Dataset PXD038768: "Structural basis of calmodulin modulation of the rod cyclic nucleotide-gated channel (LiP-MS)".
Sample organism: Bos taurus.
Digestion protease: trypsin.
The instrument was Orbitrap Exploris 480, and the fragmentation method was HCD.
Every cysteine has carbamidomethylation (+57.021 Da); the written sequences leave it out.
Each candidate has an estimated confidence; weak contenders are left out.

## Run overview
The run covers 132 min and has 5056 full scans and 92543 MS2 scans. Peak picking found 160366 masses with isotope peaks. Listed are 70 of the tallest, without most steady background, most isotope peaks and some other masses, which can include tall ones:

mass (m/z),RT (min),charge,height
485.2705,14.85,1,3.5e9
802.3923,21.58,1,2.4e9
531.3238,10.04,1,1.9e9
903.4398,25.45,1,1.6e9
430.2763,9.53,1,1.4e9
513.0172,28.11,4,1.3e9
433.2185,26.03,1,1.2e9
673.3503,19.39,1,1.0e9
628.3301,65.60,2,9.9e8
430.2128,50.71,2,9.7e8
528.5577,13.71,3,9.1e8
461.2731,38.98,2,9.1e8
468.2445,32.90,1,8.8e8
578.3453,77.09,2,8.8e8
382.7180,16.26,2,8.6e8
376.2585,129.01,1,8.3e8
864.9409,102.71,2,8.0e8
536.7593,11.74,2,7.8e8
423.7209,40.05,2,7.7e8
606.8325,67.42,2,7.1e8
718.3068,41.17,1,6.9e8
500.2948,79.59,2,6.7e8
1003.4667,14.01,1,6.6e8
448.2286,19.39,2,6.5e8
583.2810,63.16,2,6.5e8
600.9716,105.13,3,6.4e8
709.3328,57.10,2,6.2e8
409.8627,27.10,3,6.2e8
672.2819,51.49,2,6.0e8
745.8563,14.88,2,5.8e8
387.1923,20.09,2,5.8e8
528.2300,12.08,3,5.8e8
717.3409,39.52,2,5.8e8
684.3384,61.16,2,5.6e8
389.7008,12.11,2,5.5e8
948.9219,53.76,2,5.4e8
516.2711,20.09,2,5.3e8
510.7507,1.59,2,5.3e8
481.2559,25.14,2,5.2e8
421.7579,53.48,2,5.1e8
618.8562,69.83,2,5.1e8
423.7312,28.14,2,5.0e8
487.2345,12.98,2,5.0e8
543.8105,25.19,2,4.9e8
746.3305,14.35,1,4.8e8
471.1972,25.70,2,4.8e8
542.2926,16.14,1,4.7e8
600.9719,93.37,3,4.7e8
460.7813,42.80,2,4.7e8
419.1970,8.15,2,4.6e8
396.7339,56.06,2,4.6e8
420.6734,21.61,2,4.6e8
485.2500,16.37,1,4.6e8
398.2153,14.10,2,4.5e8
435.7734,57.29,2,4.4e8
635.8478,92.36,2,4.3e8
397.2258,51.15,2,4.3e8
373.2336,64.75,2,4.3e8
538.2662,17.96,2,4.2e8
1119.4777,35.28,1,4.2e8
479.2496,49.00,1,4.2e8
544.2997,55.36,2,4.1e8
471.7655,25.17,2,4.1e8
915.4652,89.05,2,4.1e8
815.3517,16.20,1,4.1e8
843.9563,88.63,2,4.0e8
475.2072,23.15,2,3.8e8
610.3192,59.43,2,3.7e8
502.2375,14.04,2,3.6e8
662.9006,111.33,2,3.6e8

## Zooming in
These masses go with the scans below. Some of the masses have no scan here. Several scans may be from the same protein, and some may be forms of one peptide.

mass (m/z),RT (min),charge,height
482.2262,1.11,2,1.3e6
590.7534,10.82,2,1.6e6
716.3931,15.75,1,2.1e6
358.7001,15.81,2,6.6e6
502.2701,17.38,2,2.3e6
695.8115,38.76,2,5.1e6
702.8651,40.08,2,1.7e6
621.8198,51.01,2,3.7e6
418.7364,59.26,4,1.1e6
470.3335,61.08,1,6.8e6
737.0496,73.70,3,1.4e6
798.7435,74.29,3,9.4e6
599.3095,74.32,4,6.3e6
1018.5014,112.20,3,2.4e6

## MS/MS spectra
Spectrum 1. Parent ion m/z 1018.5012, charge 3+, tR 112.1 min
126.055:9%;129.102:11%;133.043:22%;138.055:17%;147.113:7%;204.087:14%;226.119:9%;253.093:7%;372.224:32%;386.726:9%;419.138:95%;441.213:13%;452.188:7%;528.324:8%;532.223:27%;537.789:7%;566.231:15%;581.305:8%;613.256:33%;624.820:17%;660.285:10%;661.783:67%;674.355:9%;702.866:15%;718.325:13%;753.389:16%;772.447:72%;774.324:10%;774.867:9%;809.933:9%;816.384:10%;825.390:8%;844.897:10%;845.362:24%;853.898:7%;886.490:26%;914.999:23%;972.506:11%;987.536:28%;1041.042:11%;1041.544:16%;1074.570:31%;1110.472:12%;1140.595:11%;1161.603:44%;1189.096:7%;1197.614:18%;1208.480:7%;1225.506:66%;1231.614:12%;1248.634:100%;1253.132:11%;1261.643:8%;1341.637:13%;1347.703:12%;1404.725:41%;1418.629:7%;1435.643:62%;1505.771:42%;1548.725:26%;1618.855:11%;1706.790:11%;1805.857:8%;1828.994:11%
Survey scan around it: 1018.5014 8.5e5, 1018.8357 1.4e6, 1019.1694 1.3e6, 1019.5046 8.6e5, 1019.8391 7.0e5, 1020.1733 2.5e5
Sequence: (pyro)-QFCLQNAQHDPLLTGVSSSTNPFRPQK
Confidence in the match: 99%
From: Guanine nucleotide-binding protein G(I)/G(S)/G(O) subunit gamma-5 (GNG5, P63217)
Peak annotations: y1-H2O = 129.102; Imm-C(cam) = 133.043; y1 = 147.113; int. PQ = 226.119; int. HD = 253.093; y3 = 372.224; y6++ = 386.726; b3 = 419.138; int. AQHD = 452.188; y4 = 528.324; b4 = 532.223; y9++ = 537.789; y10++ = 581.305; b10++ = 613.256; y11++ = 624.820; b5 = 660.285; b11++ = 661.783; y12++ = 674.355; y13++ = 702.866; b12++ = 718.325; y14++ = 753.389; y6 = 772.447; b6 = 774.324; b13++ = 774.867; y15++ = 809.933; b14-H2O++ = 816.384; b14++ = 825.390; b15-H2O++ = 844.897; b7 = 845.362; b15++ = 853.898; y7 = 886.490; y17++ = 914.999; y18++ = 972.506; y8 = 987.536; y19++ = 1041.042; y19++ isotope = 1041.544; y9 = 1074.570; b9 = 1110.472; y21++ = 1140.595; y10 = 1161.603; y22-NH3++ = 1189.096; y22++ = 1197.614; b10-NH3 = 1208.480; b10 = 1225.506; y11-NH3 = 1231.614; y11 = 1248.634; y23-NH3++ = 1253.132; y23++ = 1261.643; b24++ = 1341.637; y12 = 1347.703; y13 = 1404.725; b12 = 1435.643; y14 = 1505.771; b13 = 1548.725; y15 = 1618.855; b15 = 1706.790; b16 = 1805.857; y17 = 1828.994

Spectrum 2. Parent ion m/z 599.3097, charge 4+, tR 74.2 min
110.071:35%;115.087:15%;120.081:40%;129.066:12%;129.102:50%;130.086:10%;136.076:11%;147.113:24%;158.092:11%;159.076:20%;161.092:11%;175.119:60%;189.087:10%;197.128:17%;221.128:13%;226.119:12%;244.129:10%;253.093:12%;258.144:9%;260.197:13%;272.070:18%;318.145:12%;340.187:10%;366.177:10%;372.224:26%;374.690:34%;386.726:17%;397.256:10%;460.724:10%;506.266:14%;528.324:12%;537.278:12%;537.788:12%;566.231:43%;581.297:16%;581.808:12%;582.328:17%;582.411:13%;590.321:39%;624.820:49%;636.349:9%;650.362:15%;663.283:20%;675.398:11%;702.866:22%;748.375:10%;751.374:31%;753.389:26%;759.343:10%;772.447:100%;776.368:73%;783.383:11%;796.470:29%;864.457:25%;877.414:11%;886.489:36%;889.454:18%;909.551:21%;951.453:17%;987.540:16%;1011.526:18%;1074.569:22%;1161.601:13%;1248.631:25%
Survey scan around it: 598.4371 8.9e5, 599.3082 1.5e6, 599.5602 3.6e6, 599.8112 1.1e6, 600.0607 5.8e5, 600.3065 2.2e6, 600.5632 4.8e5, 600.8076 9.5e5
Compared with scan 1, the neutral mass is about 659.27 Da lighter. Shared peaks include that scan's y8, y9, y9++, y10, y11, y11++, y13++ and y14++. Shifted by that mass: that scan's b10 to 566.231 (b5 here), b12 to 776.368 (b7 here), b13 to 889.454 (b8 here).
Sequence: NAQHDPLLTGVSSSTNPFRPQK
Confidence in the match: 99%
From: Guanine nucleotide-binding protein G(I)/G(S)/G(O) subunit gamma-5 (GNG5, P63217)
Peak annotations: Imm-H = 110.071; Imm-F = 120.081; y1-H2O = 129.102; y1-NH3 = 130.086; y1 = 147.113; a2 = 158.092; int. TG = 159.076; int. ST-CO = 161.092; int. ST = 189.087; int. PQ = 226.119; int. GVS = 244.129; int. HD = 253.093; y2-NH3 = 258.144; y3 = 372.224; y6++ = 386.726; y4 = 528.324; y9++ = 537.788; b5 = 566.231; y11++ = 624.820; b6 = 663.283; y5 = 675.398; y13++ = 702.866; a7 = 748.375; y14++ = 753.389; b7-NH3 = 759.343; y6 = 772.447; b7 = 776.368; y7 = 886.489; b8 = 889.454; y8 = 987.540; y9 = 1074.569; y10 = 1161.601; y11 = 1248.631

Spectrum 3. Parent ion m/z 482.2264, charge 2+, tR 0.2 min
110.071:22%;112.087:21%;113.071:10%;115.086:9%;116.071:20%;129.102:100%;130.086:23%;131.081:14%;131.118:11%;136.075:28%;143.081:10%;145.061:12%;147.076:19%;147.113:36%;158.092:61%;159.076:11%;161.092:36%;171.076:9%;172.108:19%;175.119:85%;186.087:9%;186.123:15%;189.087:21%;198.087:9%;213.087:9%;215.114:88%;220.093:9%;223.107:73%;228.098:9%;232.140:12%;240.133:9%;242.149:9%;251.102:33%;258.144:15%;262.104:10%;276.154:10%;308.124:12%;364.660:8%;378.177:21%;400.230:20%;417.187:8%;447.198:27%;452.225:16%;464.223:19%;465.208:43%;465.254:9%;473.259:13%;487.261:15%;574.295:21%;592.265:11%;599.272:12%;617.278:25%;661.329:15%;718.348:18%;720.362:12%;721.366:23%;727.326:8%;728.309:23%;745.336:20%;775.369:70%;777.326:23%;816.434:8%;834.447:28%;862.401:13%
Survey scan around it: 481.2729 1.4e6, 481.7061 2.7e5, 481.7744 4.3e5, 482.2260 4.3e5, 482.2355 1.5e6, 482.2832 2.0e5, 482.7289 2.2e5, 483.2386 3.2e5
Sequence: TSGGSSSPGAR
Confidence in the match: 99%
From: Aspartyl/asparaginyl beta-hydroxylase (ASPH, Q28056)
Peak annotations: Imm-R-NH3 = 112.087; y1-NH3 = 158.092; a2 = 161.092; b2-H2O = 171.076; y1 = 175.119; b2 = 189.087; b3-H2O = 228.098; int. SSS = 262.104; y4 = 400.230; y5 = 487.261; y6 = 574.295; y7 = 661.329; y8 = 718.348; y9 = 775.369; y10 = 862.401

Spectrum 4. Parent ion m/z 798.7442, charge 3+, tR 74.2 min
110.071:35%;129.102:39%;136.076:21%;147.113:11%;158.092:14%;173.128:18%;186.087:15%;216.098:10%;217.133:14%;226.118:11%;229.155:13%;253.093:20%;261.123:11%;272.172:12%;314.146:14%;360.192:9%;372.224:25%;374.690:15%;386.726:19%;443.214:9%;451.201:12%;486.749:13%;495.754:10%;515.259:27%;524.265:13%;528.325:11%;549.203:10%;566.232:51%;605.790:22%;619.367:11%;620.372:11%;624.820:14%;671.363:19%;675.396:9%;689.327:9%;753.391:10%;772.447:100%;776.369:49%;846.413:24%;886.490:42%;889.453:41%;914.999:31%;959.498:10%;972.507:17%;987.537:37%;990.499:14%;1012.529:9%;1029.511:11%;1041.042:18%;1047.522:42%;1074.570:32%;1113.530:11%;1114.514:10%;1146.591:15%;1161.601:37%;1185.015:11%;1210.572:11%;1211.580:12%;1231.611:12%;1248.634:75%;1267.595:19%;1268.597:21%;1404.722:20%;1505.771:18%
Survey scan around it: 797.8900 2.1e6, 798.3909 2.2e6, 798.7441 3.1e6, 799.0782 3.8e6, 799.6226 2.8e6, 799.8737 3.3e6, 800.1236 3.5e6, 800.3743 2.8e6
The same neutral mass as scan 2, in a different charge state and at about the same time. The peaks in common include scan 2's y6++, y7, y8, y9, y10, y11, y11++ and y14++.
Sequence: NAQHDPLLTGVSSSTNPFRPQK
Confidence in the match: 99%
From: Guanine nucleotide-binding protein G(I)/G(S)/G(O) subunit gamma-5 (GNG5, P63217)
Peak annotations: Imm-H = 110.071; y1-H2O = 129.102; y1 = 147.113; a2 = 158.092; b2 = 186.087; int. TN = 216.098; int. PQ = 226.118; int. HD = 253.093; b3 = 314.146; y3 = 372.224; y6++ = 386.726; b4 = 451.201; b9-H2O++ = 486.749; b9++ = 495.754; b10-H2O++ = 515.259; b10++ = 524.265; y4 = 528.325; b5-NH3 = 549.203; b5 = 566.232; y11++ = 624.820; y5 = 675.396; y14++ = 753.391; y6 = 772.447; b7 = 776.369; y7 = 886.490; b8 = 889.453; y17++ = 914.999; y18++ = 972.507; y8 = 987.537; b9 = 990.499; b10-H2O = 1029.511; y19++ = 1041.042; b10 = 1047.522; y9 = 1074.570; b11 = 1146.591; y10 = 1161.601; y11-NH3 = 1231.611; y11 = 1248.634; y13 = 1404.722; y14 = 1505.771

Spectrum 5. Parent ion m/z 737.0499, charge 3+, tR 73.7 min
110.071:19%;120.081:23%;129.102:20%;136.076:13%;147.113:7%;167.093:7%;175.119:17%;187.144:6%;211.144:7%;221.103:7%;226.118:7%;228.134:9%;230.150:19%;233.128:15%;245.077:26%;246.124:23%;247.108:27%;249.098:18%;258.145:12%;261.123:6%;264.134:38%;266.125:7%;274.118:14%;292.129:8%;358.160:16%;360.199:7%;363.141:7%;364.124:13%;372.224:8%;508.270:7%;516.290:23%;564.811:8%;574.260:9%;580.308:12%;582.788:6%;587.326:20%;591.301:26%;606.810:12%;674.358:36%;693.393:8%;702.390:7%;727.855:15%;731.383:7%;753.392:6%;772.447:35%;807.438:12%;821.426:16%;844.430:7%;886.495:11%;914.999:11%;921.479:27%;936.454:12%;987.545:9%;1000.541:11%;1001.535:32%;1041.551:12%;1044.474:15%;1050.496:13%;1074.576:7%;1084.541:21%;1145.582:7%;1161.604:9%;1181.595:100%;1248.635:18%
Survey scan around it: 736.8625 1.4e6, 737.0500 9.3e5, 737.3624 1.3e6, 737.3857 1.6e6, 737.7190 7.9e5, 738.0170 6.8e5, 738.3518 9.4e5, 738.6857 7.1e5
Compared with scan 2, the neutral mass is about 185.08 Da lighter. Recurring here: scan 2's y3, y6, y7, y8, y9, y10, y11 and y14++.
Sequence: QHDPLLTGVSSSTNPFRPQK
Confidence in the match: 99%
From: Guanine nucleotide-binding protein G(I)/G(S)/G(O) subunit gamma-5 (GNG5, P63217)
Peak annotations: Imm-H = 110.071; Imm-F = 120.081; y1-H2O = 129.102; y1 = 147.113; b2-NH3 = 249.098; y2-NH3 = 258.145; b2 = 266.125; b3-H2O = 363.141; b3-NH3 = 364.124; y3 = 372.224; b5-NH3 = 574.260; y12++ = 674.358; precursor-NH3+++ = 731.383; y14++ = 753.392; y6 = 772.447; b8-H2O = 844.430; y7 = 886.495; y17++ = 914.999; y8 = 987.545; y9 = 1074.576; y10 = 1161.604; y11 = 1248.635

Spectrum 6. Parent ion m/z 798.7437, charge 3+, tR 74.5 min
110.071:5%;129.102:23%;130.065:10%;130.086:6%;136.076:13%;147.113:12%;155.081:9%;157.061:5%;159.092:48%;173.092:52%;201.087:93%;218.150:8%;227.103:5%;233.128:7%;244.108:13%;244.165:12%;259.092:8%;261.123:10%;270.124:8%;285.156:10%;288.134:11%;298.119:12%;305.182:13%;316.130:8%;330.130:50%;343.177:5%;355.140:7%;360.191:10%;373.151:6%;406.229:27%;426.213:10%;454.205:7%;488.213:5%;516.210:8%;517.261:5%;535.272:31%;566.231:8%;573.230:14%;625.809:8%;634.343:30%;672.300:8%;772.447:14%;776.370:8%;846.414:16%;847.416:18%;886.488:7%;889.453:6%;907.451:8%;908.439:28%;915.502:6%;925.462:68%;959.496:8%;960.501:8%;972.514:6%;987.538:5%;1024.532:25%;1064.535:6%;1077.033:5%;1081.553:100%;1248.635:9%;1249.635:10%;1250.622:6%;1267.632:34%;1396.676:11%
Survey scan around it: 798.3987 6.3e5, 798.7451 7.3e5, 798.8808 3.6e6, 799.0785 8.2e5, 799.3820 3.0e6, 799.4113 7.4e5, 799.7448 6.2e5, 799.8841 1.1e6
Same neutral mass as scan 2, in a different charge state and at about the same time. The peaks in common include scan 2's b5, b7, b8, y1, y6, y7, y8 and y11.
Sequence: NAQHDPLLTGVSSSTNPFRPQK
Confidence in the match: 90%
From: Guanine nucleotide-binding protein G(I)/G(S)/G(O) subunit gamma-5 (GNG5, P63217)
Peak annotations: Imm-H = 110.071; y1-H2O = 129.102; y1-NH3 = 130.086; y1 = 147.113; b5 = 566.231; y6 = 772.447; b7 = 776.370; y7 = 886.488; b8 = 889.453; y18++ = 972.514; y8 = 987.538; y11 = 1248.635; y11 isotope = 1249.635

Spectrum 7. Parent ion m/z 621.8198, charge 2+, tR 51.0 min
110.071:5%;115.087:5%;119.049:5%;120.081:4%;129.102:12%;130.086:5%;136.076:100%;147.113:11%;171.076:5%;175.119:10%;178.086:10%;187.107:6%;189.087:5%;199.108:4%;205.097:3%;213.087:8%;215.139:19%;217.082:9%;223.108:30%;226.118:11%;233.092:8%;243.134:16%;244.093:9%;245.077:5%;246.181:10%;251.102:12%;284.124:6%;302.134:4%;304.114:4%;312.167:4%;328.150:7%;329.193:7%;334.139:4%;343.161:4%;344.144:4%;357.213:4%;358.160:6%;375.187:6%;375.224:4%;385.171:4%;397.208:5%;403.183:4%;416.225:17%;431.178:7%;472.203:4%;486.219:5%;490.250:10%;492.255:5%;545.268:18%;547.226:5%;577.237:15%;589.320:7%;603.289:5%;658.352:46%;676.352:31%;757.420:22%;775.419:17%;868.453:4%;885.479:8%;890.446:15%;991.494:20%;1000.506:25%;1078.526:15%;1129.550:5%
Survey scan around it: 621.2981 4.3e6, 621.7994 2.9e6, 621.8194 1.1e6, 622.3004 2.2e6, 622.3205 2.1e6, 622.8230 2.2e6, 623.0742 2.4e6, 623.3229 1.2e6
Sequence: LEDQVLESPGR
Confidence in the match: 99%
From: Aspartyl/asparaginyl beta-hydroxylase (ASPH, Q28056)
Peak annotations: y1 = 175.119; a2 = 215.139; b2 = 243.134; y3-NH3 = 312.167; y3 = 329.193; int. DQV = 343.161; b3 = 358.160; y4 = 416.225; int. EDQV = 472.203; b4 = 486.219; y5 = 545.268; y6 = 658.352; y7 = 757.420; y8-NH3 = 868.453; y8 = 885.479; y9 = 1000.506; y10 = 1129.550

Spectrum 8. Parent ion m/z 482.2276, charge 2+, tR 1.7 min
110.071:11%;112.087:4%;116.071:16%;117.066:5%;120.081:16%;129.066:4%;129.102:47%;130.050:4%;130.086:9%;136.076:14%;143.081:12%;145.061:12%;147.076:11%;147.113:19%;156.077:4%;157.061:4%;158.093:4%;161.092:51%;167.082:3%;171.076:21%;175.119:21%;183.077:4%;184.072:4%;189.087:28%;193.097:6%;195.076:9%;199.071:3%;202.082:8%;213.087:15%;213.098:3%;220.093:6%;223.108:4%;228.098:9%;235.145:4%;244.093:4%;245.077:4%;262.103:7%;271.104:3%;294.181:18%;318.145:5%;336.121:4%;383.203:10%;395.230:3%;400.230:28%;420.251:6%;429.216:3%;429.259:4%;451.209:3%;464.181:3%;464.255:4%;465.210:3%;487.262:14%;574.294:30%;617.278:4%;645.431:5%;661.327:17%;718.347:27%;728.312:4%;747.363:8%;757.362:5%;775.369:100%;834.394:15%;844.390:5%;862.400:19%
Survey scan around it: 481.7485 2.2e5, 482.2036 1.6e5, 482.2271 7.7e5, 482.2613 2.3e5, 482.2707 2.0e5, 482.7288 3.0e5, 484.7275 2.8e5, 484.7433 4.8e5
The same precursor as scan 3. Recurring here: scan 3's y1, y4, y5, y6, y7, y8, y9 and y10.
Sequence: TSGGSSSPGAR
Confidence in the match: 99%
From: Aspartyl/asparaginyl beta-hydroxylase (ASPH, Q28056)
Peak annotations: Imm-R-NH3 = 112.087; int. SG-CO = 117.066; int. GA = 129.066; int. SG = 145.061; y1-NH3 = 158.093; a2 = 161.092; b2-H2O = 171.076; y1 = 175.119; int. SGG-H2O = 184.072; b2 = 189.087; int. SGG = 202.082; b3-H2O = 228.098; int. SSS-H2O = 244.093; int. SSS = 262.103; y4-NH3 = 383.203; y4 = 400.230; y5 = 487.262; y6 = 574.294; y7 = 661.327; y8 = 718.347; y9-H2O = 757.362; y9 = 775.369; y10-H2O = 844.390; y10 = 862.400

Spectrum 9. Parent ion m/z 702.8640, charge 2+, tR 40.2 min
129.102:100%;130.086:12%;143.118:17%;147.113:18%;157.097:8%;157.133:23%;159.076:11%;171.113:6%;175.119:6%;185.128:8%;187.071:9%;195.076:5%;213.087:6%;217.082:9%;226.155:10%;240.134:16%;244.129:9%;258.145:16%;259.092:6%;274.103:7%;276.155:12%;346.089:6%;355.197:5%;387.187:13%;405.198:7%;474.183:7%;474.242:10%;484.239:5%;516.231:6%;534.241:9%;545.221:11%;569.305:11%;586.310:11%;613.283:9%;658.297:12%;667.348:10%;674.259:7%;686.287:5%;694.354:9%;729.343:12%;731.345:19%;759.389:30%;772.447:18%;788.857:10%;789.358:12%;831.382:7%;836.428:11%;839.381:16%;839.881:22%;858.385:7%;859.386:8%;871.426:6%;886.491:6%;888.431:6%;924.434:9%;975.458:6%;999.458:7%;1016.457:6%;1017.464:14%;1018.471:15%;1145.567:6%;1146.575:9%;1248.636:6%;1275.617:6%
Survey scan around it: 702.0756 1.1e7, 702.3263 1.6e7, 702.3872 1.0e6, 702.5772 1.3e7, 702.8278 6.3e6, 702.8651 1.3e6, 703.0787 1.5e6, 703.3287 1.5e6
Relative to scan 5, the neutral mass is about 804.41 Da lighter. Recurring here: that scan's y1, y6, y7 and y11.
Sequence: GVSSSTNPFRPQK
Confidence in the match: 80%
Also possible: another sequence or form [20%]
From: Guanine nucleotide-binding protein G(I)/G(S)/G(O) subunit gamma-5 (GNG5, P63217), if the peptide is right
Peak annotations: a2 = 129.102; y1-NH3 = 130.086; y1 = 147.113; b2 = 157.097; b3 = 244.129; y2-NH3 = 258.145; y3-NH3 = 355.197; precursor-NH3++ = 694.354; y6 = 772.447; y7 = 886.491; y11 = 1248.636

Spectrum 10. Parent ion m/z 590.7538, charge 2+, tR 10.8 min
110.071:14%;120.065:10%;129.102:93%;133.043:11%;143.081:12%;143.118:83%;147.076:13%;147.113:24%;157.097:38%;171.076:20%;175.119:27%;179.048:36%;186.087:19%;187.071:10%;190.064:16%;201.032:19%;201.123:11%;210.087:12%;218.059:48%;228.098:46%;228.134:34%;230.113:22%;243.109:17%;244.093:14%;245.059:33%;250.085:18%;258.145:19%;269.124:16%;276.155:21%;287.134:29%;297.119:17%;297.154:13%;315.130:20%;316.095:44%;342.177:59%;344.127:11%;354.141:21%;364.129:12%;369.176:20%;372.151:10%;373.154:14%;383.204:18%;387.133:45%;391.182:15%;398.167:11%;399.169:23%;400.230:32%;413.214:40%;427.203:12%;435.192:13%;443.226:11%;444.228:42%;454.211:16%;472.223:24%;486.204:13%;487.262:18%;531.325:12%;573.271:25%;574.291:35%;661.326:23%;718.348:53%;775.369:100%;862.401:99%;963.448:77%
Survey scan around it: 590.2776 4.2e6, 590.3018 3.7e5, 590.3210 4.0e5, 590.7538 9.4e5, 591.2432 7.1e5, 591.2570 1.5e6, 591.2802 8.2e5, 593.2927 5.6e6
Against scan 8, this peptide measures about 217.05 Da heavier. Recurring here: that scan's y1, y4, y5, y6, y7, y8, y9 and y10.
Sequence: GCTSGGSSSPGAR
Confidence in the match: 99%
From: Aspartyl/asparaginyl beta-hydroxylase (ASPH, Q28056)
Peak annotations: Imm-C(cam) = 133.043; y1 = 175.119; a2 = 190.064; b2 = 218.059; y4-NH3 = 383.204; y4 = 400.230; y5 = 487.262; y6 = 574.291; y7 = 661.326; y8 = 718.348; y9 = 775.369; y10 = 862.401; y11 = 963.448

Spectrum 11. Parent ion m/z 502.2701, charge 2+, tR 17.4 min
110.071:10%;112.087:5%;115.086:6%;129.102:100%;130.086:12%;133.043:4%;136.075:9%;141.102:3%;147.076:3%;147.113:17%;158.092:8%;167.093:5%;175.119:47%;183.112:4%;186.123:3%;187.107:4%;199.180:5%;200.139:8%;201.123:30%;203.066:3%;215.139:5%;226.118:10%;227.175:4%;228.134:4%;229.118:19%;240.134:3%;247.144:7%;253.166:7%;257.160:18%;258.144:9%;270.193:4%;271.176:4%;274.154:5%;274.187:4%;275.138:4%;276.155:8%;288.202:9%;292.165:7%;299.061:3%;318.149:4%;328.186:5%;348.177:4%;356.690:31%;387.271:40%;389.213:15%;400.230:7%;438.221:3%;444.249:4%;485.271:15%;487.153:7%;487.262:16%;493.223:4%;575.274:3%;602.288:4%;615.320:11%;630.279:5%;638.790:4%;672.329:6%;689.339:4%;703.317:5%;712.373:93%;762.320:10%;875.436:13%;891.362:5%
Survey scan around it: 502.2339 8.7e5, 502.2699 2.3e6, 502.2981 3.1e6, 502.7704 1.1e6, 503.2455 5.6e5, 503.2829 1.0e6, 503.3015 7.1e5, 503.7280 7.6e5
Sequence: KYPQSPGAR
Confidence in the match: 99%
From: Aspartyl/asparaginyl beta-hydroxylase (ASPH, Q28056)
Peak annotations: Imm-R-NH3 = 112.087; Imm-Y = 136.075; y1-NH3 = 158.092; y1 = 175.119; int. PGA = 226.118; b2-H2O = 274.154; b2-NH3 = 275.138; b2 = 292.165; y7-NH3++ = 348.177; y7++ = 356.690; b3 = 389.213; y4 = 400.230; y8++ = 438.221; y5 = 487.262; y6 = 615.320; y7 = 712.373; y8 = 875.436

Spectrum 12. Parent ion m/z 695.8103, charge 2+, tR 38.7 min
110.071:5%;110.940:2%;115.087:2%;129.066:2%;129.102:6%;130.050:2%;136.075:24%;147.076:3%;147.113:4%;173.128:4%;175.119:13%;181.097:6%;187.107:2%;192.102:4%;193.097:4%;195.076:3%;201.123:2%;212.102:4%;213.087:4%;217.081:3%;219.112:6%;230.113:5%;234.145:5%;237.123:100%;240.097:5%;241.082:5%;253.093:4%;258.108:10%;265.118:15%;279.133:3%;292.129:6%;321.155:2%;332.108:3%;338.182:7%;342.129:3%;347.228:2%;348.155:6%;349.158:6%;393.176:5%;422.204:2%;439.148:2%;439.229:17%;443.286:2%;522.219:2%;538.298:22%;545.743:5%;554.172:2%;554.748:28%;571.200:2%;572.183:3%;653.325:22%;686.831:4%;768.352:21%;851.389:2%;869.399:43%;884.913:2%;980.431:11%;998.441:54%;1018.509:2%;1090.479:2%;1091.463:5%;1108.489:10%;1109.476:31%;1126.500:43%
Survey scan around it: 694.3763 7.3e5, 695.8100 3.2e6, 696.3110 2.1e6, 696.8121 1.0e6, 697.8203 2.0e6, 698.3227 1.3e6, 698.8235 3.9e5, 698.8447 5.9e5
Sequence: TYQETDDVTYR
Confidence in the match: 99%
From: Aspartyl/asparaginyl beta-hydroxylase (ASPH, Q28056)
Peak annotations: Imm-Y = 136.075; int. VT-CO = 173.128; y1 = 175.119; int. VT = 201.123; int. TD = 217.081; int. QE-CO = 230.113; a2 = 237.123; int. QE-H2O = 240.097; int. QE = 258.108; b2 = 265.118; int. YQ = 292.129; y2-NH3 = 321.155; int. TDD = 332.108; y2 = 338.182; b3 = 393.176; y3-NH3 = 422.204; y3 = 439.229; b4 = 522.219; y4 = 538.298; y9-H2O++ = 554.748; y5 = 653.325; y6 = 768.352; y7-H2O = 851.389; y7 = 869.399; y8-H2O = 980.431; y8 = 998.441; y9-H2O = 1108.489; y9-NH3 = 1109.476; y9 = 1126.500

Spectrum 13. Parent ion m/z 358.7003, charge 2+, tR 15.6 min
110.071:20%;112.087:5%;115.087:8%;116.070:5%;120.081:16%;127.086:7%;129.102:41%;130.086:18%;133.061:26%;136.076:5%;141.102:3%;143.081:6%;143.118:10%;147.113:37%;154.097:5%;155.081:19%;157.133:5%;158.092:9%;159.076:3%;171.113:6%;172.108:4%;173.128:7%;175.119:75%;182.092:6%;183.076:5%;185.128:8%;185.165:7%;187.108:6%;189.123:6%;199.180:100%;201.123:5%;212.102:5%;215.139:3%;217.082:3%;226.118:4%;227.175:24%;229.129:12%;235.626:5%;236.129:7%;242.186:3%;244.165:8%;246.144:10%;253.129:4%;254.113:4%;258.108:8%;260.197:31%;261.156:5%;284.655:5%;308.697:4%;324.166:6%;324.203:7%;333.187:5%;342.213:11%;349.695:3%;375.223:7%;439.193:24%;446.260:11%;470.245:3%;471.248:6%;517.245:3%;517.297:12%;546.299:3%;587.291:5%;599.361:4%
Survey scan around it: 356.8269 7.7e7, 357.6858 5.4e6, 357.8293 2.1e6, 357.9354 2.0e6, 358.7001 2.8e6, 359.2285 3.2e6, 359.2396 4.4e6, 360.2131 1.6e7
Sequence: QAAADLK
Confidence in the match: 99%
From: Guanine nucleotide-binding protein G(I)/G(S)/G(O) subunit gamma-5 (GNG5, P63217)
Peak annotations: y1-H2O = 129.102; y1-NH3 = 130.086; y1 = 147.113; a2 = 172.108; b2-H2O = 182.092; b2-NH3 = 183.076; y2-H2O = 242.186; b3-H2O = 253.129; b3-NH3 = 254.113; int. AAD = 258.108; y2 = 260.197; b4-H2O = 324.166; precursor-H2O++ = 349.695; y3 = 375.223; b5-H2O = 439.193; y4 = 446.260; y5 = 517.297

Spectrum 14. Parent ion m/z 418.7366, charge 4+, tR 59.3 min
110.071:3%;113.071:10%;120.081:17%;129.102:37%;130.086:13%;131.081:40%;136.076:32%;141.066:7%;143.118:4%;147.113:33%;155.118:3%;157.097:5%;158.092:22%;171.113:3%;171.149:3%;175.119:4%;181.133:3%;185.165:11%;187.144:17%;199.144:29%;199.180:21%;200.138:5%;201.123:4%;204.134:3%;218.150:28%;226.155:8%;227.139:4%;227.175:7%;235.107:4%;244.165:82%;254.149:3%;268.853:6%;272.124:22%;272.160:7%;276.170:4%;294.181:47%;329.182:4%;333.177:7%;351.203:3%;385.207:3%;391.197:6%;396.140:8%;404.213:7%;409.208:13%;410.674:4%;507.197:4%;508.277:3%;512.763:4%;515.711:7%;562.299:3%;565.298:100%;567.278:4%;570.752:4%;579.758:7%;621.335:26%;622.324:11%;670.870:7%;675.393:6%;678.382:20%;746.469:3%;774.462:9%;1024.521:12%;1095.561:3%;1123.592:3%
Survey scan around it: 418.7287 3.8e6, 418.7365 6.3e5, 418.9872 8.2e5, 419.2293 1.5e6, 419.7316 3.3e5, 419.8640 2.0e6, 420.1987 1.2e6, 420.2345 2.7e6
Sequence: no reliable match

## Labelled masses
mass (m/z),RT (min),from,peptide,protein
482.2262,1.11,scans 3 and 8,TSGGSSSPGAR,ASPH
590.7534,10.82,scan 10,GCTSGGSSSPGAR,ASPH
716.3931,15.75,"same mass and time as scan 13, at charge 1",QAAADLK,GNG5
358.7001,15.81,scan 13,QAAADLK,GNG5
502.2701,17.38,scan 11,KYPQSPGAR,ASPH
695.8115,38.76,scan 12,TYQETDDVTYR,ASPH
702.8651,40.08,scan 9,GVSSSTNPFRPQK (uncertain),"GNG5, if the peptide is right"
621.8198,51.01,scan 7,LEDQVLESPGR,ASPH
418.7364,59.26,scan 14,no label,-
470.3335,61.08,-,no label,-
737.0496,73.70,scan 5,QHDPLLTGVSSSTNPFRPQK,GNG5
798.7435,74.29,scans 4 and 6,NAQHDPLLTGVSSSTNPFRPQK,GNG5
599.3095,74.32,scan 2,NAQHDPLLTGVSSSTNPFRPQK,GNG5
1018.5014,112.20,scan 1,(pyro)-QFCLQNAQHDPLLTGVSSSTNPFRPQK,GNG5

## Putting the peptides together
- Scans 1, 2, 4, 5, 6 and 13: 4 peptides of Guanine nucleotide-binding protein G(I)/G(S)/G(O) subunit gamma-5 (GNG5, P63217). These scans cover residues 30-63 of its 68 residues. Scan 9 may belong here too.
- Scans 3, 7, 8, 10, 11 and 12: 5 peptides of Aspartyl/asparaginyl beta-hydroxylase (ASPH, Q28056). These scans cover residues 24-36, 148-158, 265-275 and 366-374 of its 754 residues.